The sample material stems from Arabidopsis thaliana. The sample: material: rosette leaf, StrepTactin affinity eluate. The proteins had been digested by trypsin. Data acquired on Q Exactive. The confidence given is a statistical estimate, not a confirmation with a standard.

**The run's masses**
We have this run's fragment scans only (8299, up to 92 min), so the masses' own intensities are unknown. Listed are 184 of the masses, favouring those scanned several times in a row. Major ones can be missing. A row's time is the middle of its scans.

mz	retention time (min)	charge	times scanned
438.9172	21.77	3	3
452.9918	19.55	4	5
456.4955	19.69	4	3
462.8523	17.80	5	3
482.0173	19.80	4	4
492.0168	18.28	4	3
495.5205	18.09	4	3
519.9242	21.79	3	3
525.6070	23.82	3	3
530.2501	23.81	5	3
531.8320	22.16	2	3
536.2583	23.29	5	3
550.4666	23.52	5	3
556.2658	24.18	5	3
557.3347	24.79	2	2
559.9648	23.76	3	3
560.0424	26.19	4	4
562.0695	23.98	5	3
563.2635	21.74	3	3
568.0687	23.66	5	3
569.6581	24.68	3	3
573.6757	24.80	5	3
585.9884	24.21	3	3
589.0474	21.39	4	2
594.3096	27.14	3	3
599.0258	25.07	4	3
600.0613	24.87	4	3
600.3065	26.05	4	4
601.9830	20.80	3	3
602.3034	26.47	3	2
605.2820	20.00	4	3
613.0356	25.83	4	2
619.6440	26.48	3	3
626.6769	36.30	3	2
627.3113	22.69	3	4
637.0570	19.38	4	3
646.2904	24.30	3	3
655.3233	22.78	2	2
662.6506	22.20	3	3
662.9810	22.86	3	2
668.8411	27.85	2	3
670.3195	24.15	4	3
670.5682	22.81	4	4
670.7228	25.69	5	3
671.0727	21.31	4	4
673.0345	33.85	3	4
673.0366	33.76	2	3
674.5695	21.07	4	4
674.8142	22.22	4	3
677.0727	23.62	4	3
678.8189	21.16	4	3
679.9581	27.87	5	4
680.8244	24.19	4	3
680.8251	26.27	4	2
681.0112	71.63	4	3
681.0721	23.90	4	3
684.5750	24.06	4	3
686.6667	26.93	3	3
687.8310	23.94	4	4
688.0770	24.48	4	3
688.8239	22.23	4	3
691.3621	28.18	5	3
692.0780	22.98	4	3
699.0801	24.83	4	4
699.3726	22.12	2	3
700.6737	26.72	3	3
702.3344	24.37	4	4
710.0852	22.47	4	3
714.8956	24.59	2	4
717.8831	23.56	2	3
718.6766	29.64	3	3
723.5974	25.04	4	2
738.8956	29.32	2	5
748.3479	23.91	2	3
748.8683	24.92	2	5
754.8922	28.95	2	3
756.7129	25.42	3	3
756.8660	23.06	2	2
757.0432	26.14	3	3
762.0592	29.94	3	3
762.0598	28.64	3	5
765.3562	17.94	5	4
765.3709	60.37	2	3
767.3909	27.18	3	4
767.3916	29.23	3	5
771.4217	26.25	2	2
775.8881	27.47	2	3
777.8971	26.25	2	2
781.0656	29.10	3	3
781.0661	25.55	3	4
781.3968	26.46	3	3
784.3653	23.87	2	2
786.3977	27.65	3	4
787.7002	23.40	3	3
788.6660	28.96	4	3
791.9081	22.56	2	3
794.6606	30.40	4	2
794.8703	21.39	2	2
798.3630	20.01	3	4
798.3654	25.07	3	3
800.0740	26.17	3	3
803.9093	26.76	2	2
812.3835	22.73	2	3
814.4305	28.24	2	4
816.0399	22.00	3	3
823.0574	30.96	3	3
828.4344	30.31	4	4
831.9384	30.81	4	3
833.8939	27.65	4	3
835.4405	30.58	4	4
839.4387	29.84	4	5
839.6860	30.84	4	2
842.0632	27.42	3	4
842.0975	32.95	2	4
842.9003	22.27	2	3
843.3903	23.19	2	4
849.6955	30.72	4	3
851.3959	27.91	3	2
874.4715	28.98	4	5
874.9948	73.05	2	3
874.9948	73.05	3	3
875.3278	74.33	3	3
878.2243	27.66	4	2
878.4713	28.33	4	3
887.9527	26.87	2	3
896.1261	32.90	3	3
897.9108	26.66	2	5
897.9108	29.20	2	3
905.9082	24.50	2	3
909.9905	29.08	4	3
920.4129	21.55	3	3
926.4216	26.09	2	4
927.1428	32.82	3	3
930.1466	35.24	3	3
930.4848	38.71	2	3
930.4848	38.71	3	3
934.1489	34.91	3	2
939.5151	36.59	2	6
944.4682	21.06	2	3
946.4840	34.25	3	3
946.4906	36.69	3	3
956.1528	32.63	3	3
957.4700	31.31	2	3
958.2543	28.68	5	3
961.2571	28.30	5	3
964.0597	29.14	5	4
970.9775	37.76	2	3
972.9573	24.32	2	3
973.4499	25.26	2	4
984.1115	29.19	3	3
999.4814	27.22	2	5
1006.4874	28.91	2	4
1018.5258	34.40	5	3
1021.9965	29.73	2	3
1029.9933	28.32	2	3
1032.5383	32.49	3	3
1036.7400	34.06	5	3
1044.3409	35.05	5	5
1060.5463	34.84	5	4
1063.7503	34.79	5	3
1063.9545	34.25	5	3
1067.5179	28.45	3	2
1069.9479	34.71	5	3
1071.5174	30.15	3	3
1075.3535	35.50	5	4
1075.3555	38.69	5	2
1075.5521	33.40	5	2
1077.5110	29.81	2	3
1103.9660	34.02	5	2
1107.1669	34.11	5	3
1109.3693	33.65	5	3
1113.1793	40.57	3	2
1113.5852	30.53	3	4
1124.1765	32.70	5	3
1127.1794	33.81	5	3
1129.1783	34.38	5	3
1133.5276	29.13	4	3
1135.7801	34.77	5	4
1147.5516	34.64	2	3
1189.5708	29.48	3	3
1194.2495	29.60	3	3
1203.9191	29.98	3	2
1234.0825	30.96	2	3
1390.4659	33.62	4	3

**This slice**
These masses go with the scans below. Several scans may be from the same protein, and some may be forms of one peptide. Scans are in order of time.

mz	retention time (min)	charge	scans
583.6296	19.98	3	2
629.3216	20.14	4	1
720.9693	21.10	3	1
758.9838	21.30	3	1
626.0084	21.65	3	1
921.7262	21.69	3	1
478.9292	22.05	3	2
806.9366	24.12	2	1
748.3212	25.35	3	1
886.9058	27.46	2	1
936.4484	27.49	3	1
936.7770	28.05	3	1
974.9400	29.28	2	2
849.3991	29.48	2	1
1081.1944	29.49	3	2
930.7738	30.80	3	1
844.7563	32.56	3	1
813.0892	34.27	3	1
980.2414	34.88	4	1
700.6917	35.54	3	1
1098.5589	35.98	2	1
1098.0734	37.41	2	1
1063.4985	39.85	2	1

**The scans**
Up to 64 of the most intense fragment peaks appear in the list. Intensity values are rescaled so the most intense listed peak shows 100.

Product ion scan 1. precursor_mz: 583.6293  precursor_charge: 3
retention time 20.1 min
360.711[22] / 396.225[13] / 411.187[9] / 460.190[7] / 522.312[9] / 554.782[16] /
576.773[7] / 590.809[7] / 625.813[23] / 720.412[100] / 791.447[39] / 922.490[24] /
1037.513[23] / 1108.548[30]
Putative peptide: AAQDIAAADMAPTHPIR
Estimated confidence: 90%
Fragment matches: 720.412 [y6] | 791.447 [y7] | 1108.548 [y10] | 922.490 [y8] | 1037.513 [y9] | 625.813 [y12²⁺] | 360.711 [y6²⁺] | 554.782 [y10²⁺] | 396.225 [y7²⁺] | 522.312 [y4]

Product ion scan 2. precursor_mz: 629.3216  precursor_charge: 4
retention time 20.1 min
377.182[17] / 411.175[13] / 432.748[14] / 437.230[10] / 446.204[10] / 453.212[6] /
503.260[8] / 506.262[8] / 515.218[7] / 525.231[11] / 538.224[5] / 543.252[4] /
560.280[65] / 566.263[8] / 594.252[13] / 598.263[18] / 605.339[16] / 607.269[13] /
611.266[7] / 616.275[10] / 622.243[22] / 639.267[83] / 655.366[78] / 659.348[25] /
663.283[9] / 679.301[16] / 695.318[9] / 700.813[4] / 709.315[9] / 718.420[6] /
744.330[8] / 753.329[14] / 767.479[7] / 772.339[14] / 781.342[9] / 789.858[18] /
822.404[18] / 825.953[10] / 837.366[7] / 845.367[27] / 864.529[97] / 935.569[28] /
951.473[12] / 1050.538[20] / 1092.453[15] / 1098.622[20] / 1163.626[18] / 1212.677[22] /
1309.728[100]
Putative peptide: C(+71.04)VHNNPQGGNLPNYAPHSAIVLK
Estimated confidence: 70%
Also possible: another sequence or form (prob. 30%)
Fragment matches: 1309.728 [y12] | 864.529 [y8] | 639.267 [b5] | 655.366 [y12²⁺] | 935.569 [y9] | 1212.677 [y11] | 622.243 [b5-NH3] | 1098.622 [y10] | 605.339 [internal PHSAIV] | 1092.453 [b10] | 446.204 [internal PNYA] | 825.953 [y16²⁺] | 767.479 [y7] | 538.224 [b10-NH3²⁺]

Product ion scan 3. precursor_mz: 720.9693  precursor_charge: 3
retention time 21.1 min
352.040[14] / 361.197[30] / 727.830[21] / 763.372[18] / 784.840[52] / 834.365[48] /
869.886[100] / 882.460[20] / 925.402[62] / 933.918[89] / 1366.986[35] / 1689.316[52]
Putative peptide: M(+15.99)M(+15.99)QAVDEERYDEAAEWR
Estimated confidence: 90%
Fragment matches: 869.886 [y14²⁺] | 933.918 [y15²⁺] | 925.402 [y15-NH3²⁺] | 784.840 [y12²⁺] | 834.365 [y13²⁺] | 361.197 [y2]

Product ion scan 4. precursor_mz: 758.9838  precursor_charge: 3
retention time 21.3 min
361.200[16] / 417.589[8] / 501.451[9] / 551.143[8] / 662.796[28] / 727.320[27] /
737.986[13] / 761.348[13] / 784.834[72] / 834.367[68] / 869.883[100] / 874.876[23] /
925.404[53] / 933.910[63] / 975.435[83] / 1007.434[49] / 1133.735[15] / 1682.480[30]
Relative to scan 3, the neutral mass is about 114.04 Da heavier. Recurring here: that scan's y2, y12²⁺, y13²⁺, y14²⁺ and y15²⁺.
Putative peptide: NM(+15.99)M(+15.99)QAVDEERYDEAAEWR
Estimated confidence: 99%
Fragment matches: 869.883 [y14²⁺] | 975.435 [y16-CH4SO²⁺] | 784.834 [y12²⁺] | 834.367 [y13²⁺] | 933.910 [y15²⁺] | 925.404 [y15-NH3²⁺] | 1007.434 [y16²⁺] | 662.796 [y10²⁺] | 727.320 [y11²⁺] | 361.200 [y2] | 761.348 [y6]

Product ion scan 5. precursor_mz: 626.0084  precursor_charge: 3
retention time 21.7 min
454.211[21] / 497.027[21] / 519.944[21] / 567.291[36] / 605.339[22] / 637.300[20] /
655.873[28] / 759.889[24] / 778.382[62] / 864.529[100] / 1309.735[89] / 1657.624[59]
Putative peptide: PQGGNLPNYAPHSAIVLK
Estimated confidence: 60%
Also possible: another sequence or form (prob. 40%)
Fragment matches: 864.529 [y8] | 1309.735 [y12] | 778.382 [b8] | 567.291 [b6] | 454.211 [b5]

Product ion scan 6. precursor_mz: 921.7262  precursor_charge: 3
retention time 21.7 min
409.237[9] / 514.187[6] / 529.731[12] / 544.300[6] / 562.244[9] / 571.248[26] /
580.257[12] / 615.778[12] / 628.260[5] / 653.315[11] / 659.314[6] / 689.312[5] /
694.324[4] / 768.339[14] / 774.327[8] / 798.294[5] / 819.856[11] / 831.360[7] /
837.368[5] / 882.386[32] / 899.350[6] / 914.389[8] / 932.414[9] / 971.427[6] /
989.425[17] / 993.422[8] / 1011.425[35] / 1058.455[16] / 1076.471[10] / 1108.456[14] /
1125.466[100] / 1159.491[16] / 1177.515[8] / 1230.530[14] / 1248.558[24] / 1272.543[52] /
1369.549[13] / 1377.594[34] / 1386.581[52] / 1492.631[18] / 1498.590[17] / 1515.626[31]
Putative peptide: LFSSHSDGTGSTAENFNENDEDYVK
Estimated confidence: 99%
Fragment matches: 1125.466 [y9] | 1386.581 [y11] | 1272.543 [y10] | 1011.425 [y8] | 1377.594 [b14] | 882.386 [y7] | 1515.626 [y12] | 1248.558 [b13] | 989.425 [b10] | 1498.590 [y12-NH3] | 1058.455 [b11-H2O] | 1159.491 [b12-H2O] | 1230.530 [b13-H2O] | 1108.456 [y9-NH3] | 768.339 [y6] | 1369.549 [y11-NH3] | 580.257 [b12-H2O²⁺] | 615.778 [b13-H2O²⁺] | 529.731 [b11-H2O²⁺] | 653.315 [y5] | 819.856 [b16²⁺] | 1076.471 [b11] | 932.414 [b9] | 409.237 [y3] | 1177.515 [b12] | 914.389 [b9-H2O] | 993.422 [y8-H2O] | 831.360 [b8] | 971.427 [b10-H2O] | 659.314 [b6] | 628.260 [y10-NH3²⁺] | 689.312 [b14²⁺]

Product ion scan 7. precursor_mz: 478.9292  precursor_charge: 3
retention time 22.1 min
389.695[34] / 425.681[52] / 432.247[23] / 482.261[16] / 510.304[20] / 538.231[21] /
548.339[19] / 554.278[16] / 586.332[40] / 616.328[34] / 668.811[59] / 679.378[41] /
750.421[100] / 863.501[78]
Putative peptide: WQTGVLAEQFKK
Estimated confidence: 90%
Fragment matches: 750.421 [y6] | 863.501 [y7] | 679.378 [y5] | 616.328 [y11-NH3²⁺] | 432.247 [y7²⁺] | 510.304 [y9²⁺] | 554.278 [b5-H2O]

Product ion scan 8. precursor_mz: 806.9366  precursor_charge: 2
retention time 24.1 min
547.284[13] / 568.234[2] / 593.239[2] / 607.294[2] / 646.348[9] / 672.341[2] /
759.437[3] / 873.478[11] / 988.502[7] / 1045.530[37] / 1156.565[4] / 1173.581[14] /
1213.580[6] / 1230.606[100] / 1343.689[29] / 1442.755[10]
Putative peptide: AVVIGQGDNLVGEVSR
Estimated confidence: 99%
Fragment matches: 1230.606 [y12] | 1045.530 [y10] | 1343.689 [y13] | 1173.581 [y11] | 547.284 [y5] | 873.478 [y8] | 1442.755 [y14] | 646.348 [y6] | 988.502 [y9] | 1213.580 [y12-NH3] | 1156.565 [y11-NH3] | 759.437 [y7] | 672.341 [y13²⁺] | 607.294 [y12-NH3²⁺]

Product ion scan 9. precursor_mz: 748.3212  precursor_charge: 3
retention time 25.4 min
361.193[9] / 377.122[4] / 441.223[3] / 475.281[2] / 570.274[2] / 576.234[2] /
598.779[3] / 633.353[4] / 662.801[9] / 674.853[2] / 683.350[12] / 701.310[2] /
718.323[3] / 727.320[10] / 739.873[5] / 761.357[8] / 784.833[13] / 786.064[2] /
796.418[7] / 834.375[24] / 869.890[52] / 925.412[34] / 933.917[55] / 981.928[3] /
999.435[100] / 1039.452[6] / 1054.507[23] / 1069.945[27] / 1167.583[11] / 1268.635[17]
Compared with scan 4, the neutral mass is about 31.99 Da lighter. The peaks in common include scan 4's y2, y6, y10²⁺, y11²⁺, y12²⁺, y13²⁺, y14²⁺ and y15²⁺.
Putative peptide: NMMQAVDEERYDEAAEWR
Estimated confidence: 99%
Fragment matches: 999.435 [y16²⁺] | 933.917 [y15²⁺] | 869.890 [y14²⁺] | 925.412 [y15-NH3²⁺] | 834.375 [y13²⁺] | 784.833 [y12²⁺] | 727.320 [y11²⁺] | 361.193 [y2] | 662.801 [y10²⁺] | 761.357 [y6] | 1039.452 [y8] | 718.323 [y11-H2O²⁺] | 576.234 [b5]
Likely interfering peptide: MPTLEEYGTNLTK, 2+, precursor 748.87. Ions: 633.353 [y6] | 796.418 [y7] | 1054.507 [y9] | 1167.583 [y10] | 1268.635 [y11]

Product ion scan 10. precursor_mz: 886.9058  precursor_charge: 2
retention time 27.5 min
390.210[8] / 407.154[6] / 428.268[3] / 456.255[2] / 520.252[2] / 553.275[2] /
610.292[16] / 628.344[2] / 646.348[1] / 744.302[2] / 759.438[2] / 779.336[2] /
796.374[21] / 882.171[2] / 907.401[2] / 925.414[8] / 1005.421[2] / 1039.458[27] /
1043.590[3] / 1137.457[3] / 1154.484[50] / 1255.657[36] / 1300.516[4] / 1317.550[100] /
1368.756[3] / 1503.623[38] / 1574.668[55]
Putative peptide: VVAWYDNEWGYSQR
Estimated confidence: 99%
Fragment matches: 1317.550 [y10] | 1574.668 [y12] | 1154.484 [y9] | 1503.623 [y11] | 1039.458 [y8] | 796.374 [y6] | 610.292 [y5] | 390.210 [y3] | 925.414 [y7] | 1300.516 [y10-NH3] | 428.268 [a4] | 1137.457 [y9-NH3] | 553.275 [y4] | 456.255 [b4] | 907.401 [y7-H2O] | 520.252 [internal VAWY] | 779.336 [y6-NH3]

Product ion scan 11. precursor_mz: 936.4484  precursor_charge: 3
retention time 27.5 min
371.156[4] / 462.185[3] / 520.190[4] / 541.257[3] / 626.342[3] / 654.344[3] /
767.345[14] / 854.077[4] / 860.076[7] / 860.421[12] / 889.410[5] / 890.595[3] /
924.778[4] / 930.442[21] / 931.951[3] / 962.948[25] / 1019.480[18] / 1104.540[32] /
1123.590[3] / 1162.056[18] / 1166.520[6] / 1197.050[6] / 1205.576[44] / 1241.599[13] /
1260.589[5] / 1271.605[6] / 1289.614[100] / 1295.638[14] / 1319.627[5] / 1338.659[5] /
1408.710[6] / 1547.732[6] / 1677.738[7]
Putative peptide: QTPASDGLLFTELDRPNGQPC(+57.02)FDTK
Estimated confidence: 90%
Fragment matches: 1289.614 [y23²⁺] | 1205.576 [y21²⁺] | 1104.540 [y19²⁺] | 962.948 [y16²⁺] | 930.442 [precursor-H2O³⁺] | 1162.056 [y20²⁺] | 1019.480 [y17²⁺] | 767.345 [y6] | 860.076 [y23³⁺] | 1547.732 [y13] | 1197.050 [y21-NH3²⁺] | 1271.605 [b23-H2O²⁺] | 889.410 [y15²⁺] | 1260.589 [b12] | 1319.627 [y11] | 371.156 [internal PASD] | 520.190 [internal PC(+57.02)FD]

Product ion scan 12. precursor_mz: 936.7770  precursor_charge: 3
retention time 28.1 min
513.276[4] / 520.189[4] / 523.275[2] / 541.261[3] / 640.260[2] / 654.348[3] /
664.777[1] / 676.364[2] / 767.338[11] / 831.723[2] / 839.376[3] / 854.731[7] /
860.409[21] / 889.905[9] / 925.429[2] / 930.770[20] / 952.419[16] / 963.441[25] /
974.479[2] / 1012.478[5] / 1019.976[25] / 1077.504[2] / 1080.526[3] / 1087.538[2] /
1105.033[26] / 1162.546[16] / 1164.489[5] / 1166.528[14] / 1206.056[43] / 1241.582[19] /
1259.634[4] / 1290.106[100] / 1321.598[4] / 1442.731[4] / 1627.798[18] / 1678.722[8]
Against scan 11, the neutral mass is about 0.99 Da heavier. Recurring here: that scan's y6. Shifted by that mass, divided by the ion's charge: scan 11's y15²⁺ to 889.905, y16²⁺ to 963.441, y17²⁺ to 1019.976, y19²⁺ to 1105.033, y20²⁺ to 1162.546.
Putative peptide: QTPASDGLLFTELDRPN(+0.98)GQPC(+57.02)FDTK
Estimated confidence: 98%
Fragment matches: 1290.106 [y23²⁺] | 1206.056 [y21²⁺] | 1105.033 [y19²⁺] | 1019.976 [y17²⁺] | 963.441 [y16²⁺] | 860.409 [y23³⁺] | 930.770 [precursor-H2O³⁺] | 1241.582 [y22²⁺] | 1627.798 [b15-NH3] | 1162.546 [y20²⁺] | 952.419 [y8] | 767.338 [y6] | 889.905 [y15²⁺] | 1012.478 [b19-H2O²⁺] | 1164.489 [y10] | 520.189 [internal PC(+57.02)FD] | 541.261 [internal PASDGL] | 839.376 [y14²⁺] | 640.260 [b7-NH3]

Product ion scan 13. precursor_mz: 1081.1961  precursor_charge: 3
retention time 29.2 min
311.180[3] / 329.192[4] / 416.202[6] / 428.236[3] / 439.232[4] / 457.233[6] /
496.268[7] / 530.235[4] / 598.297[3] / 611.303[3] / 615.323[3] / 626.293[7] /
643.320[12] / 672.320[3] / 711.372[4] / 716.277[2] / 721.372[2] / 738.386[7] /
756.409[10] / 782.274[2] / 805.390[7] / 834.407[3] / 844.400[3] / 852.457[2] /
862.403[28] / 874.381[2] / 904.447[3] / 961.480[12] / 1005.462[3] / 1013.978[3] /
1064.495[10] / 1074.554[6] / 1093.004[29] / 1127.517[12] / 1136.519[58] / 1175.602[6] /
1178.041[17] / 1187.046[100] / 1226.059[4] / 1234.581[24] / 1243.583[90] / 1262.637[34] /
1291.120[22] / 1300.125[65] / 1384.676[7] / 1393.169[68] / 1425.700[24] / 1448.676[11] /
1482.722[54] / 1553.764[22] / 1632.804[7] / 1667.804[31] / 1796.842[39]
Putative peptide: no peptide assigned

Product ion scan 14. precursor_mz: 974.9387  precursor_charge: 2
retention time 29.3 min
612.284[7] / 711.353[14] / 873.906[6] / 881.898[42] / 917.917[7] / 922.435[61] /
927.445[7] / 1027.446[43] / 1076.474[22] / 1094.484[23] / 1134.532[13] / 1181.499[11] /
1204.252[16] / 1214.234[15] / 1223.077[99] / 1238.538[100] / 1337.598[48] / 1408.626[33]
Putative peptide: WPGAEAVGSGDPLE(+14.02)DFC(+57.02)K
Estimated confidence: 20%
Also possible: WPGAEAVGSGDPLED(+14.02)FC(+57.02)K (prob. 15%); another sequence or form (prob. 65%)
The doubt is over which residue is modified.
Fragment matches (first sequence): 1238.538 [y11] | 922.435 [y7] | 1337.598 [y12] | 1027.446 [b11] | 881.898 [y17²⁺] | 1408.626 [y13] | 1094.484 [y9] | 1076.474 [y9-H2O] | 711.353 [b7] | 1181.499 [y10] | 612.284 [b6]

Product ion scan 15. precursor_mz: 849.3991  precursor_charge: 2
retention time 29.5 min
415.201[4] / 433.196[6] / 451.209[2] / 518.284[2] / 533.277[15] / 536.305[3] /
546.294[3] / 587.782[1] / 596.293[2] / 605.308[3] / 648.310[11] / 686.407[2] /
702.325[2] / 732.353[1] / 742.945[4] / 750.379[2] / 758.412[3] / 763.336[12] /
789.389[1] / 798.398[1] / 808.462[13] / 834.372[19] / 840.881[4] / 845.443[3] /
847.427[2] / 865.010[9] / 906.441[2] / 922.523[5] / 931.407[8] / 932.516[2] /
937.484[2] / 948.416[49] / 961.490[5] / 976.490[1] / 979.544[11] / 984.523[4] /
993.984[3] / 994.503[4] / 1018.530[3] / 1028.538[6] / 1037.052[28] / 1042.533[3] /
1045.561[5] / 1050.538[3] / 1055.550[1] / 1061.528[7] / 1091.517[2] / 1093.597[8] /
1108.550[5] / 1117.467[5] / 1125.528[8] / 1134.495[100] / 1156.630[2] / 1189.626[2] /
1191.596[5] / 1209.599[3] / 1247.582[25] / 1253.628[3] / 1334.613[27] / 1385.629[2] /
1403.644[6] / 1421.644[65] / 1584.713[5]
Putative peptide: LYSSLWNADDWATR
Estimated confidence: 98%
Fragment matches: 1134.495 [y9] | 1421.644 [y12] | 948.416 [y8] | 1334.613 [y11] | 1247.582 [y10] | 834.372 [y7] | 533.277 [y4] | 763.336 [y6] | 648.310 [y5] | 1403.644 [y12-H2O] | 1117.467 [y9-NH3] | 1584.713 [y13] | 840.881 [precursor-NH3²⁺] | 546.294 [b5-H2O] | 750.379 [b6] | 702.325 [y12-H2O²⁺]

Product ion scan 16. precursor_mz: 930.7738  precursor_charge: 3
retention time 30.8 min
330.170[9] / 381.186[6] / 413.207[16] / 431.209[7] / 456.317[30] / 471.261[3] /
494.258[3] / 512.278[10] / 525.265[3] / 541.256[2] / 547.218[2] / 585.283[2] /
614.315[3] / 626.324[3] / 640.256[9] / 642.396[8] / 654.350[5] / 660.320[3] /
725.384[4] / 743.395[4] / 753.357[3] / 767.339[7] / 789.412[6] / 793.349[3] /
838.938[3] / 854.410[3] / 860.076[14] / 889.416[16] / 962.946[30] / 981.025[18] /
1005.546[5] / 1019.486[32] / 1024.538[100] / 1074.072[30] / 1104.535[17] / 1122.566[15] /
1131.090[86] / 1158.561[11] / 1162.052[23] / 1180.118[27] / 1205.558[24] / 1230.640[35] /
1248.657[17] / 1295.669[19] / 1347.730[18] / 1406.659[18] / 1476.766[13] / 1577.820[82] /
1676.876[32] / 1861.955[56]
Relative to scan 11, the neutral mass is about 17.02 Da lighter. The peaks in common include that scan's y6, y15²⁺, y16²⁺, y17²⁺, y19²⁺, y20²⁺, y21²⁺ and y23³⁺.
Putative peptide: (-17.03)-QTPASDGLLFTELDRPNGQPC(+57.02)FDTK
Estimated confidence: 90%
Fragment matches: 1019.486 [y17²⁺] | 962.946 [y16²⁺] | 1205.558 [y21²⁺] | 1162.052 [y20²⁺] | 1104.535 [y19²⁺] | 889.416 [y15²⁺] | 860.076 [y23³⁺] | 640.256 [b7] | 767.339 [y6] | 854.410 [b16-NH3²⁺] | 660.320 [y11²⁺]

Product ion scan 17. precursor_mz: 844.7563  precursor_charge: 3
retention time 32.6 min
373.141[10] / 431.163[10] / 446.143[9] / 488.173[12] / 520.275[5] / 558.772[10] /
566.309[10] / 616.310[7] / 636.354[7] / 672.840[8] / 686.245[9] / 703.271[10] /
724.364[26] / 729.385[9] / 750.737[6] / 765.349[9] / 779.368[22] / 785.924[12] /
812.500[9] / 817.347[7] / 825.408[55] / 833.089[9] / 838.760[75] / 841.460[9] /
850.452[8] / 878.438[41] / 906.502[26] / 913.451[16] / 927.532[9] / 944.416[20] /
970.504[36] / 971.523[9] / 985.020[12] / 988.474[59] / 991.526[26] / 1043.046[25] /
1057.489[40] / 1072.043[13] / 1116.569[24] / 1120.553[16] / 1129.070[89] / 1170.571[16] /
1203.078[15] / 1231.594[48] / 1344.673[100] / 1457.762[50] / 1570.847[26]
Putative peptide: QFN(+0.98)GGSELQLILDKYTGTGFQSK
Estimated confidence: 98%
Fragment matches: 1344.673 [y12] | 1129.070 [y21²⁺] | 838.760 [precursor-H2O³⁺] | 988.474 [y9] | 825.408 [y8] | 1457.762 [y13] | 1231.594 [y11] | 1057.489 [b10-H2O] | 1570.847 [y14] | 724.364 [y7] | 906.502 [y16²⁺] | 1043.046 [y19²⁺] | 1116.569 [y10] | 944.416 [b9-H2O] | 1120.553 [y21-NH3²⁺] | 1170.571 [b11-H2O] | 785.924 [y14²⁺] | 488.173 [b5-NH3] | 703.271 [b7-H2O] | 729.385 [y13²⁺] | 672.840 [y12²⁺] | 520.275 [internal LDKY]

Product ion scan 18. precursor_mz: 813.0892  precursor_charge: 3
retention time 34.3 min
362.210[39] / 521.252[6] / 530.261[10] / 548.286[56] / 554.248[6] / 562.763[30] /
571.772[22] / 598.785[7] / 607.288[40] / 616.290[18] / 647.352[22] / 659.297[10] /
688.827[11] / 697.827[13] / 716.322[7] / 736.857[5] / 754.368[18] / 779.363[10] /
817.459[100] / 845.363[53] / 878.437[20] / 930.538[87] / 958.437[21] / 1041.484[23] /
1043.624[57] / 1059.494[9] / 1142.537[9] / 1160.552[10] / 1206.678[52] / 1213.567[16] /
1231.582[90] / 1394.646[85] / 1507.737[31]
Putative peptide: NKSDVDGELTTAYLLLGVWSQK
Estimated confidence: 99%
Fragment matches: 817.459 [y7] | 1231.582 [b12] | 930.538 [y8] | 1394.646 [b13] | 1043.624 [y9] | 548.286 [y4] | 845.363 [b8] | 1206.678 [y10] | 607.288 [b12-H2O²⁺] | 362.210 [y3] | 1507.737 [b14] | 1041.484 [b10-H2O] | 647.352 [y5] | 571.772 [b11-H2O²⁺] | 958.437 [b9] | 754.368 [b14²⁺] | 616.290 [b12²⁺] | 1213.567 [b12-H2O] | 697.827 [b13²⁺] | 688.827 [b13-H2O²⁺] | 659.297 [b6] | 1160.552 [b11] | 530.261 [b10²⁺] | 1142.537 [b11-H2O] | 1059.494 [b10] | 716.322 [b7] | 521.252 [b10-H2O²⁺]

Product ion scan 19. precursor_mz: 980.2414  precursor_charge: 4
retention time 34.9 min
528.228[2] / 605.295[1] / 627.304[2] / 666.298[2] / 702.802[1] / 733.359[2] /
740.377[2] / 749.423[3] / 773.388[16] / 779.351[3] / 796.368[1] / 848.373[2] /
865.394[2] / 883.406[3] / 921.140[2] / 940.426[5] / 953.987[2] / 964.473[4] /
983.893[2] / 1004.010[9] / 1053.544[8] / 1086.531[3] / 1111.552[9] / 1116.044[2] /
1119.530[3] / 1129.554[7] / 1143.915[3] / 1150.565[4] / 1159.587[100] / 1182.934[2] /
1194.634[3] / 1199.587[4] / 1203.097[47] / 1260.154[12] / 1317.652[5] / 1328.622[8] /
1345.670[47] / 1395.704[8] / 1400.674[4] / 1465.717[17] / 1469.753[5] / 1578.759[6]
Putative peptide: AVENGPDLSVFVGDLSPDVTDVLLHETFSDRYPSVK
Estimated confidence: 90%
Fragment matches: 1159.587 [y20²⁺] | 1345.670 [y24²⁺] | 1203.097 [y21²⁺] | 1465.717 [y12] | 773.388 [y20³⁺] | 1004.010 [y17²⁺] | 1111.552 [b11-H2O] | 1328.622 [y11] | 1053.544 [y18²⁺] | 1129.554 [b11] | 964.473 [b10-H2O] | 1400.674 [b14] | 1150.565 [y20-H2O²⁺] | 1199.587 [y10] | 749.423 [y6] | 883.406 [b9] | 779.351 [b8-NH3] | 865.394 [b9-H2O] | 733.359 [y12²⁺] | 528.228 [internal PDVTD] | 796.368 [b8]

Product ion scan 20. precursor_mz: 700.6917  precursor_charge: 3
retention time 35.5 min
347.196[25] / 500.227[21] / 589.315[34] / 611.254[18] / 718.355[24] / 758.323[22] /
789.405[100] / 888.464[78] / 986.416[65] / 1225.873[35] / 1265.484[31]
Putative peptide: QLEEEEIDIIVAEIEAEK
Estimated confidence: 90%
Fragment matches: 789.405 [y7] | 888.464 [y8] | 986.416 [b8] | 589.315 [y5] | 347.196 [y3] | 718.355 [y6] | 758.323 [b6] | 500.227 [b4] | 611.254 [b5-H2O]

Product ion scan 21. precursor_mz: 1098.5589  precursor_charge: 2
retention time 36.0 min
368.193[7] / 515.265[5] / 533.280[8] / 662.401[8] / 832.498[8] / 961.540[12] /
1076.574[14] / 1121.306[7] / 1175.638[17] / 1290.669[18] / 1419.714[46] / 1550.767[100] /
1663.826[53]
Putative peptide: FLSGGALMEDVDEGIGFGLIR
Estimated confidence: 90%
Fragment matches: 1550.767 [y14] | 1663.826 [y15] | 1419.714 [y13] | 1290.669 [y12] | 1175.638 [y11] | 1076.574 [y10] | 961.540 [y9] | 533.280 [b6] | 662.401 [y6] | 832.498 [y8] | 515.265 [b6-H2O]

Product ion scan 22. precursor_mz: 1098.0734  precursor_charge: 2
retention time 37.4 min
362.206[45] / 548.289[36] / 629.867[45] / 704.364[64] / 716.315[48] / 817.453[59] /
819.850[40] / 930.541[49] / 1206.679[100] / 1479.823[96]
Against scan 18, this peptide measures about 242.11 Da lighter. Recurring here: that scan's y3, y4, y7, y8 and y10. Shifted by that mass: that scan's b9 to 716.315 (b7 here).
Putative peptide: SDVDGELTTAYLLLGVWSQK
Estimated confidence: 90%
Fragment matches: 1206.679 [y10] | 1479.823 [y13] | 704.364 [y6] | 817.453 [y7] | 930.541 [y8] | 716.315 [b7] | 362.206 [y3] | 548.289 [y4]

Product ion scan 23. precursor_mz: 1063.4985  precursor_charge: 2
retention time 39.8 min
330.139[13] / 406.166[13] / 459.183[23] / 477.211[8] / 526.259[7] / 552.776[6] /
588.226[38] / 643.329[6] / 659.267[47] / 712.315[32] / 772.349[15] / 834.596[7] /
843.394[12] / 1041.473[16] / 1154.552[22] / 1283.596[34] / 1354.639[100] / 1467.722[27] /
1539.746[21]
Putative peptide: (-17.03)-QAFEEAIAELDTLGEESYK
Estimated confidence: 99%
Fragment matches: 1354.639 [y12] | 659.267 [b6] | 588.226 [b5] | 1283.596 [y11] | 712.315 [y6] | 1467.722 [y13] | 459.183 [b4] | 1154.552 [y10] | 1041.473 [y9] | 772.349 [b7] | 330.139 [b3] | 843.394 [b8]

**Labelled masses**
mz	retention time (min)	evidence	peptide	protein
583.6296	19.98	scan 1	AAQDIAAADMAPTHPIR	GRF6
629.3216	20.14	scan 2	C(+71.04)VHNNPQGGNLPNYAPHSAIVLK (uncertain)	BBD2, if the peptide is right
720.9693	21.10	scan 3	M(+15.99)M(+15.99)QAVDEERYDEAAEWR	BBD2 (or a close relative)
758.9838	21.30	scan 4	NM(+15.99)M(+15.99)QAVDEERYDEAAEWR	BBD2
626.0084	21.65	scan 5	PQGGNLPNYAPHSAIVLK (uncertain)	BBD2, if the peptide is right
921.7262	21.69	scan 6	LFSSHSDGTGSTAENFNENDEDYVK	BBD2
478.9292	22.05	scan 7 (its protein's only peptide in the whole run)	WQTGVLAEQFKK	TIR (rests on one peptide)
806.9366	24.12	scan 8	AVVIGQGDNLVGEVSR	F3L17.100
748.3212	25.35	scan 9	NMMQAVDEERYDEAAEWR	BBD2
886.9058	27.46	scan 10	VVAWYDNEWGYSQR	GAPB
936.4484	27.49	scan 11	QTPASDGLLFTELDRPNGQPC(+57.02)FDTK	BBD2
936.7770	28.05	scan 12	QTPASDGLLFTELDRPN(+0.98)GQPC(+57.02)FDTK	BBD2
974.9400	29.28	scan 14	WPGAEAVGSGDPLE(+14.02)DFC(+57.02)K (only a guess)	GAPB, if the peptide is right
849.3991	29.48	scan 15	LYSSLWNADDWATR	XTH4 (or a close relative)
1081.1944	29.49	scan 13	unassigned	-
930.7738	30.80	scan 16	(-17.03)-QTPASDGLLFTELDRPNGQPC(+57.02)FDTK	BBD2
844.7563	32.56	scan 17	QFN(+0.98)GGSELQLILDKYTGTGFQSK	XTH4
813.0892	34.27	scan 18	NKSDVDGELTTAYLLLGVWSQK	CLPT1
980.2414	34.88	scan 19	AVENGPDLSVFVGDLSPDVTDVLLHETFSDRYPSVK	RBP47B
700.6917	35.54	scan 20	QLEEEEIDIIVAEIEAEK	PAD1
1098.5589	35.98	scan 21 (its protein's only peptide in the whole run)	FLSGGALMEDVDEGIGFGLIR	Tetratricopeptide repeat (TPR)-like superfamily protein (F4K464) (rests on one peptide)
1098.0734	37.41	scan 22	SDVDGELTTAYLLLGVWSQK	CLPT1
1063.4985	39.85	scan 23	(-17.03)-QAFEEAIAELDTLGEESYK	GRF6 (or a close relative)

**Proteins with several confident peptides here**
- Scans 1 and 23: 2 peptides of 14-3-3-like protein G-BOX factor 14 lambda (GRF6, P48349). These scans cover residues 160-176 and 203-221 of its 248 residues. 1 of the peptides could also come from a close relative.
- Scans 3, 4, 6, 9, 11, 12 and 16: 4 peptides of Bifunctional nuclease 2 (BBD2, Q93VH2). These scans cover residues 69-93, 265-289 and 296-313 of its 329 residues. 1 of the peptides could also come from a close relative. Scans 2 and 5 may belong here too.
- Scans 15 and 17: 2 peptides of Xyloglucan endotransglucosylase/hydrolase protein 4 (XTH4, Q39099). These scans cover residues 50-72 and 193-206 of its 296 residues. 1 of the peptides could also come from a close relative.
- Scans 18 and 22: 2 peptides of ATP-dependent Clp protease ATP-binding subunit CLPT1, chloroplastic (CLPT1, Q93WL3). These scans cover residues 179-200 of its 238 residues.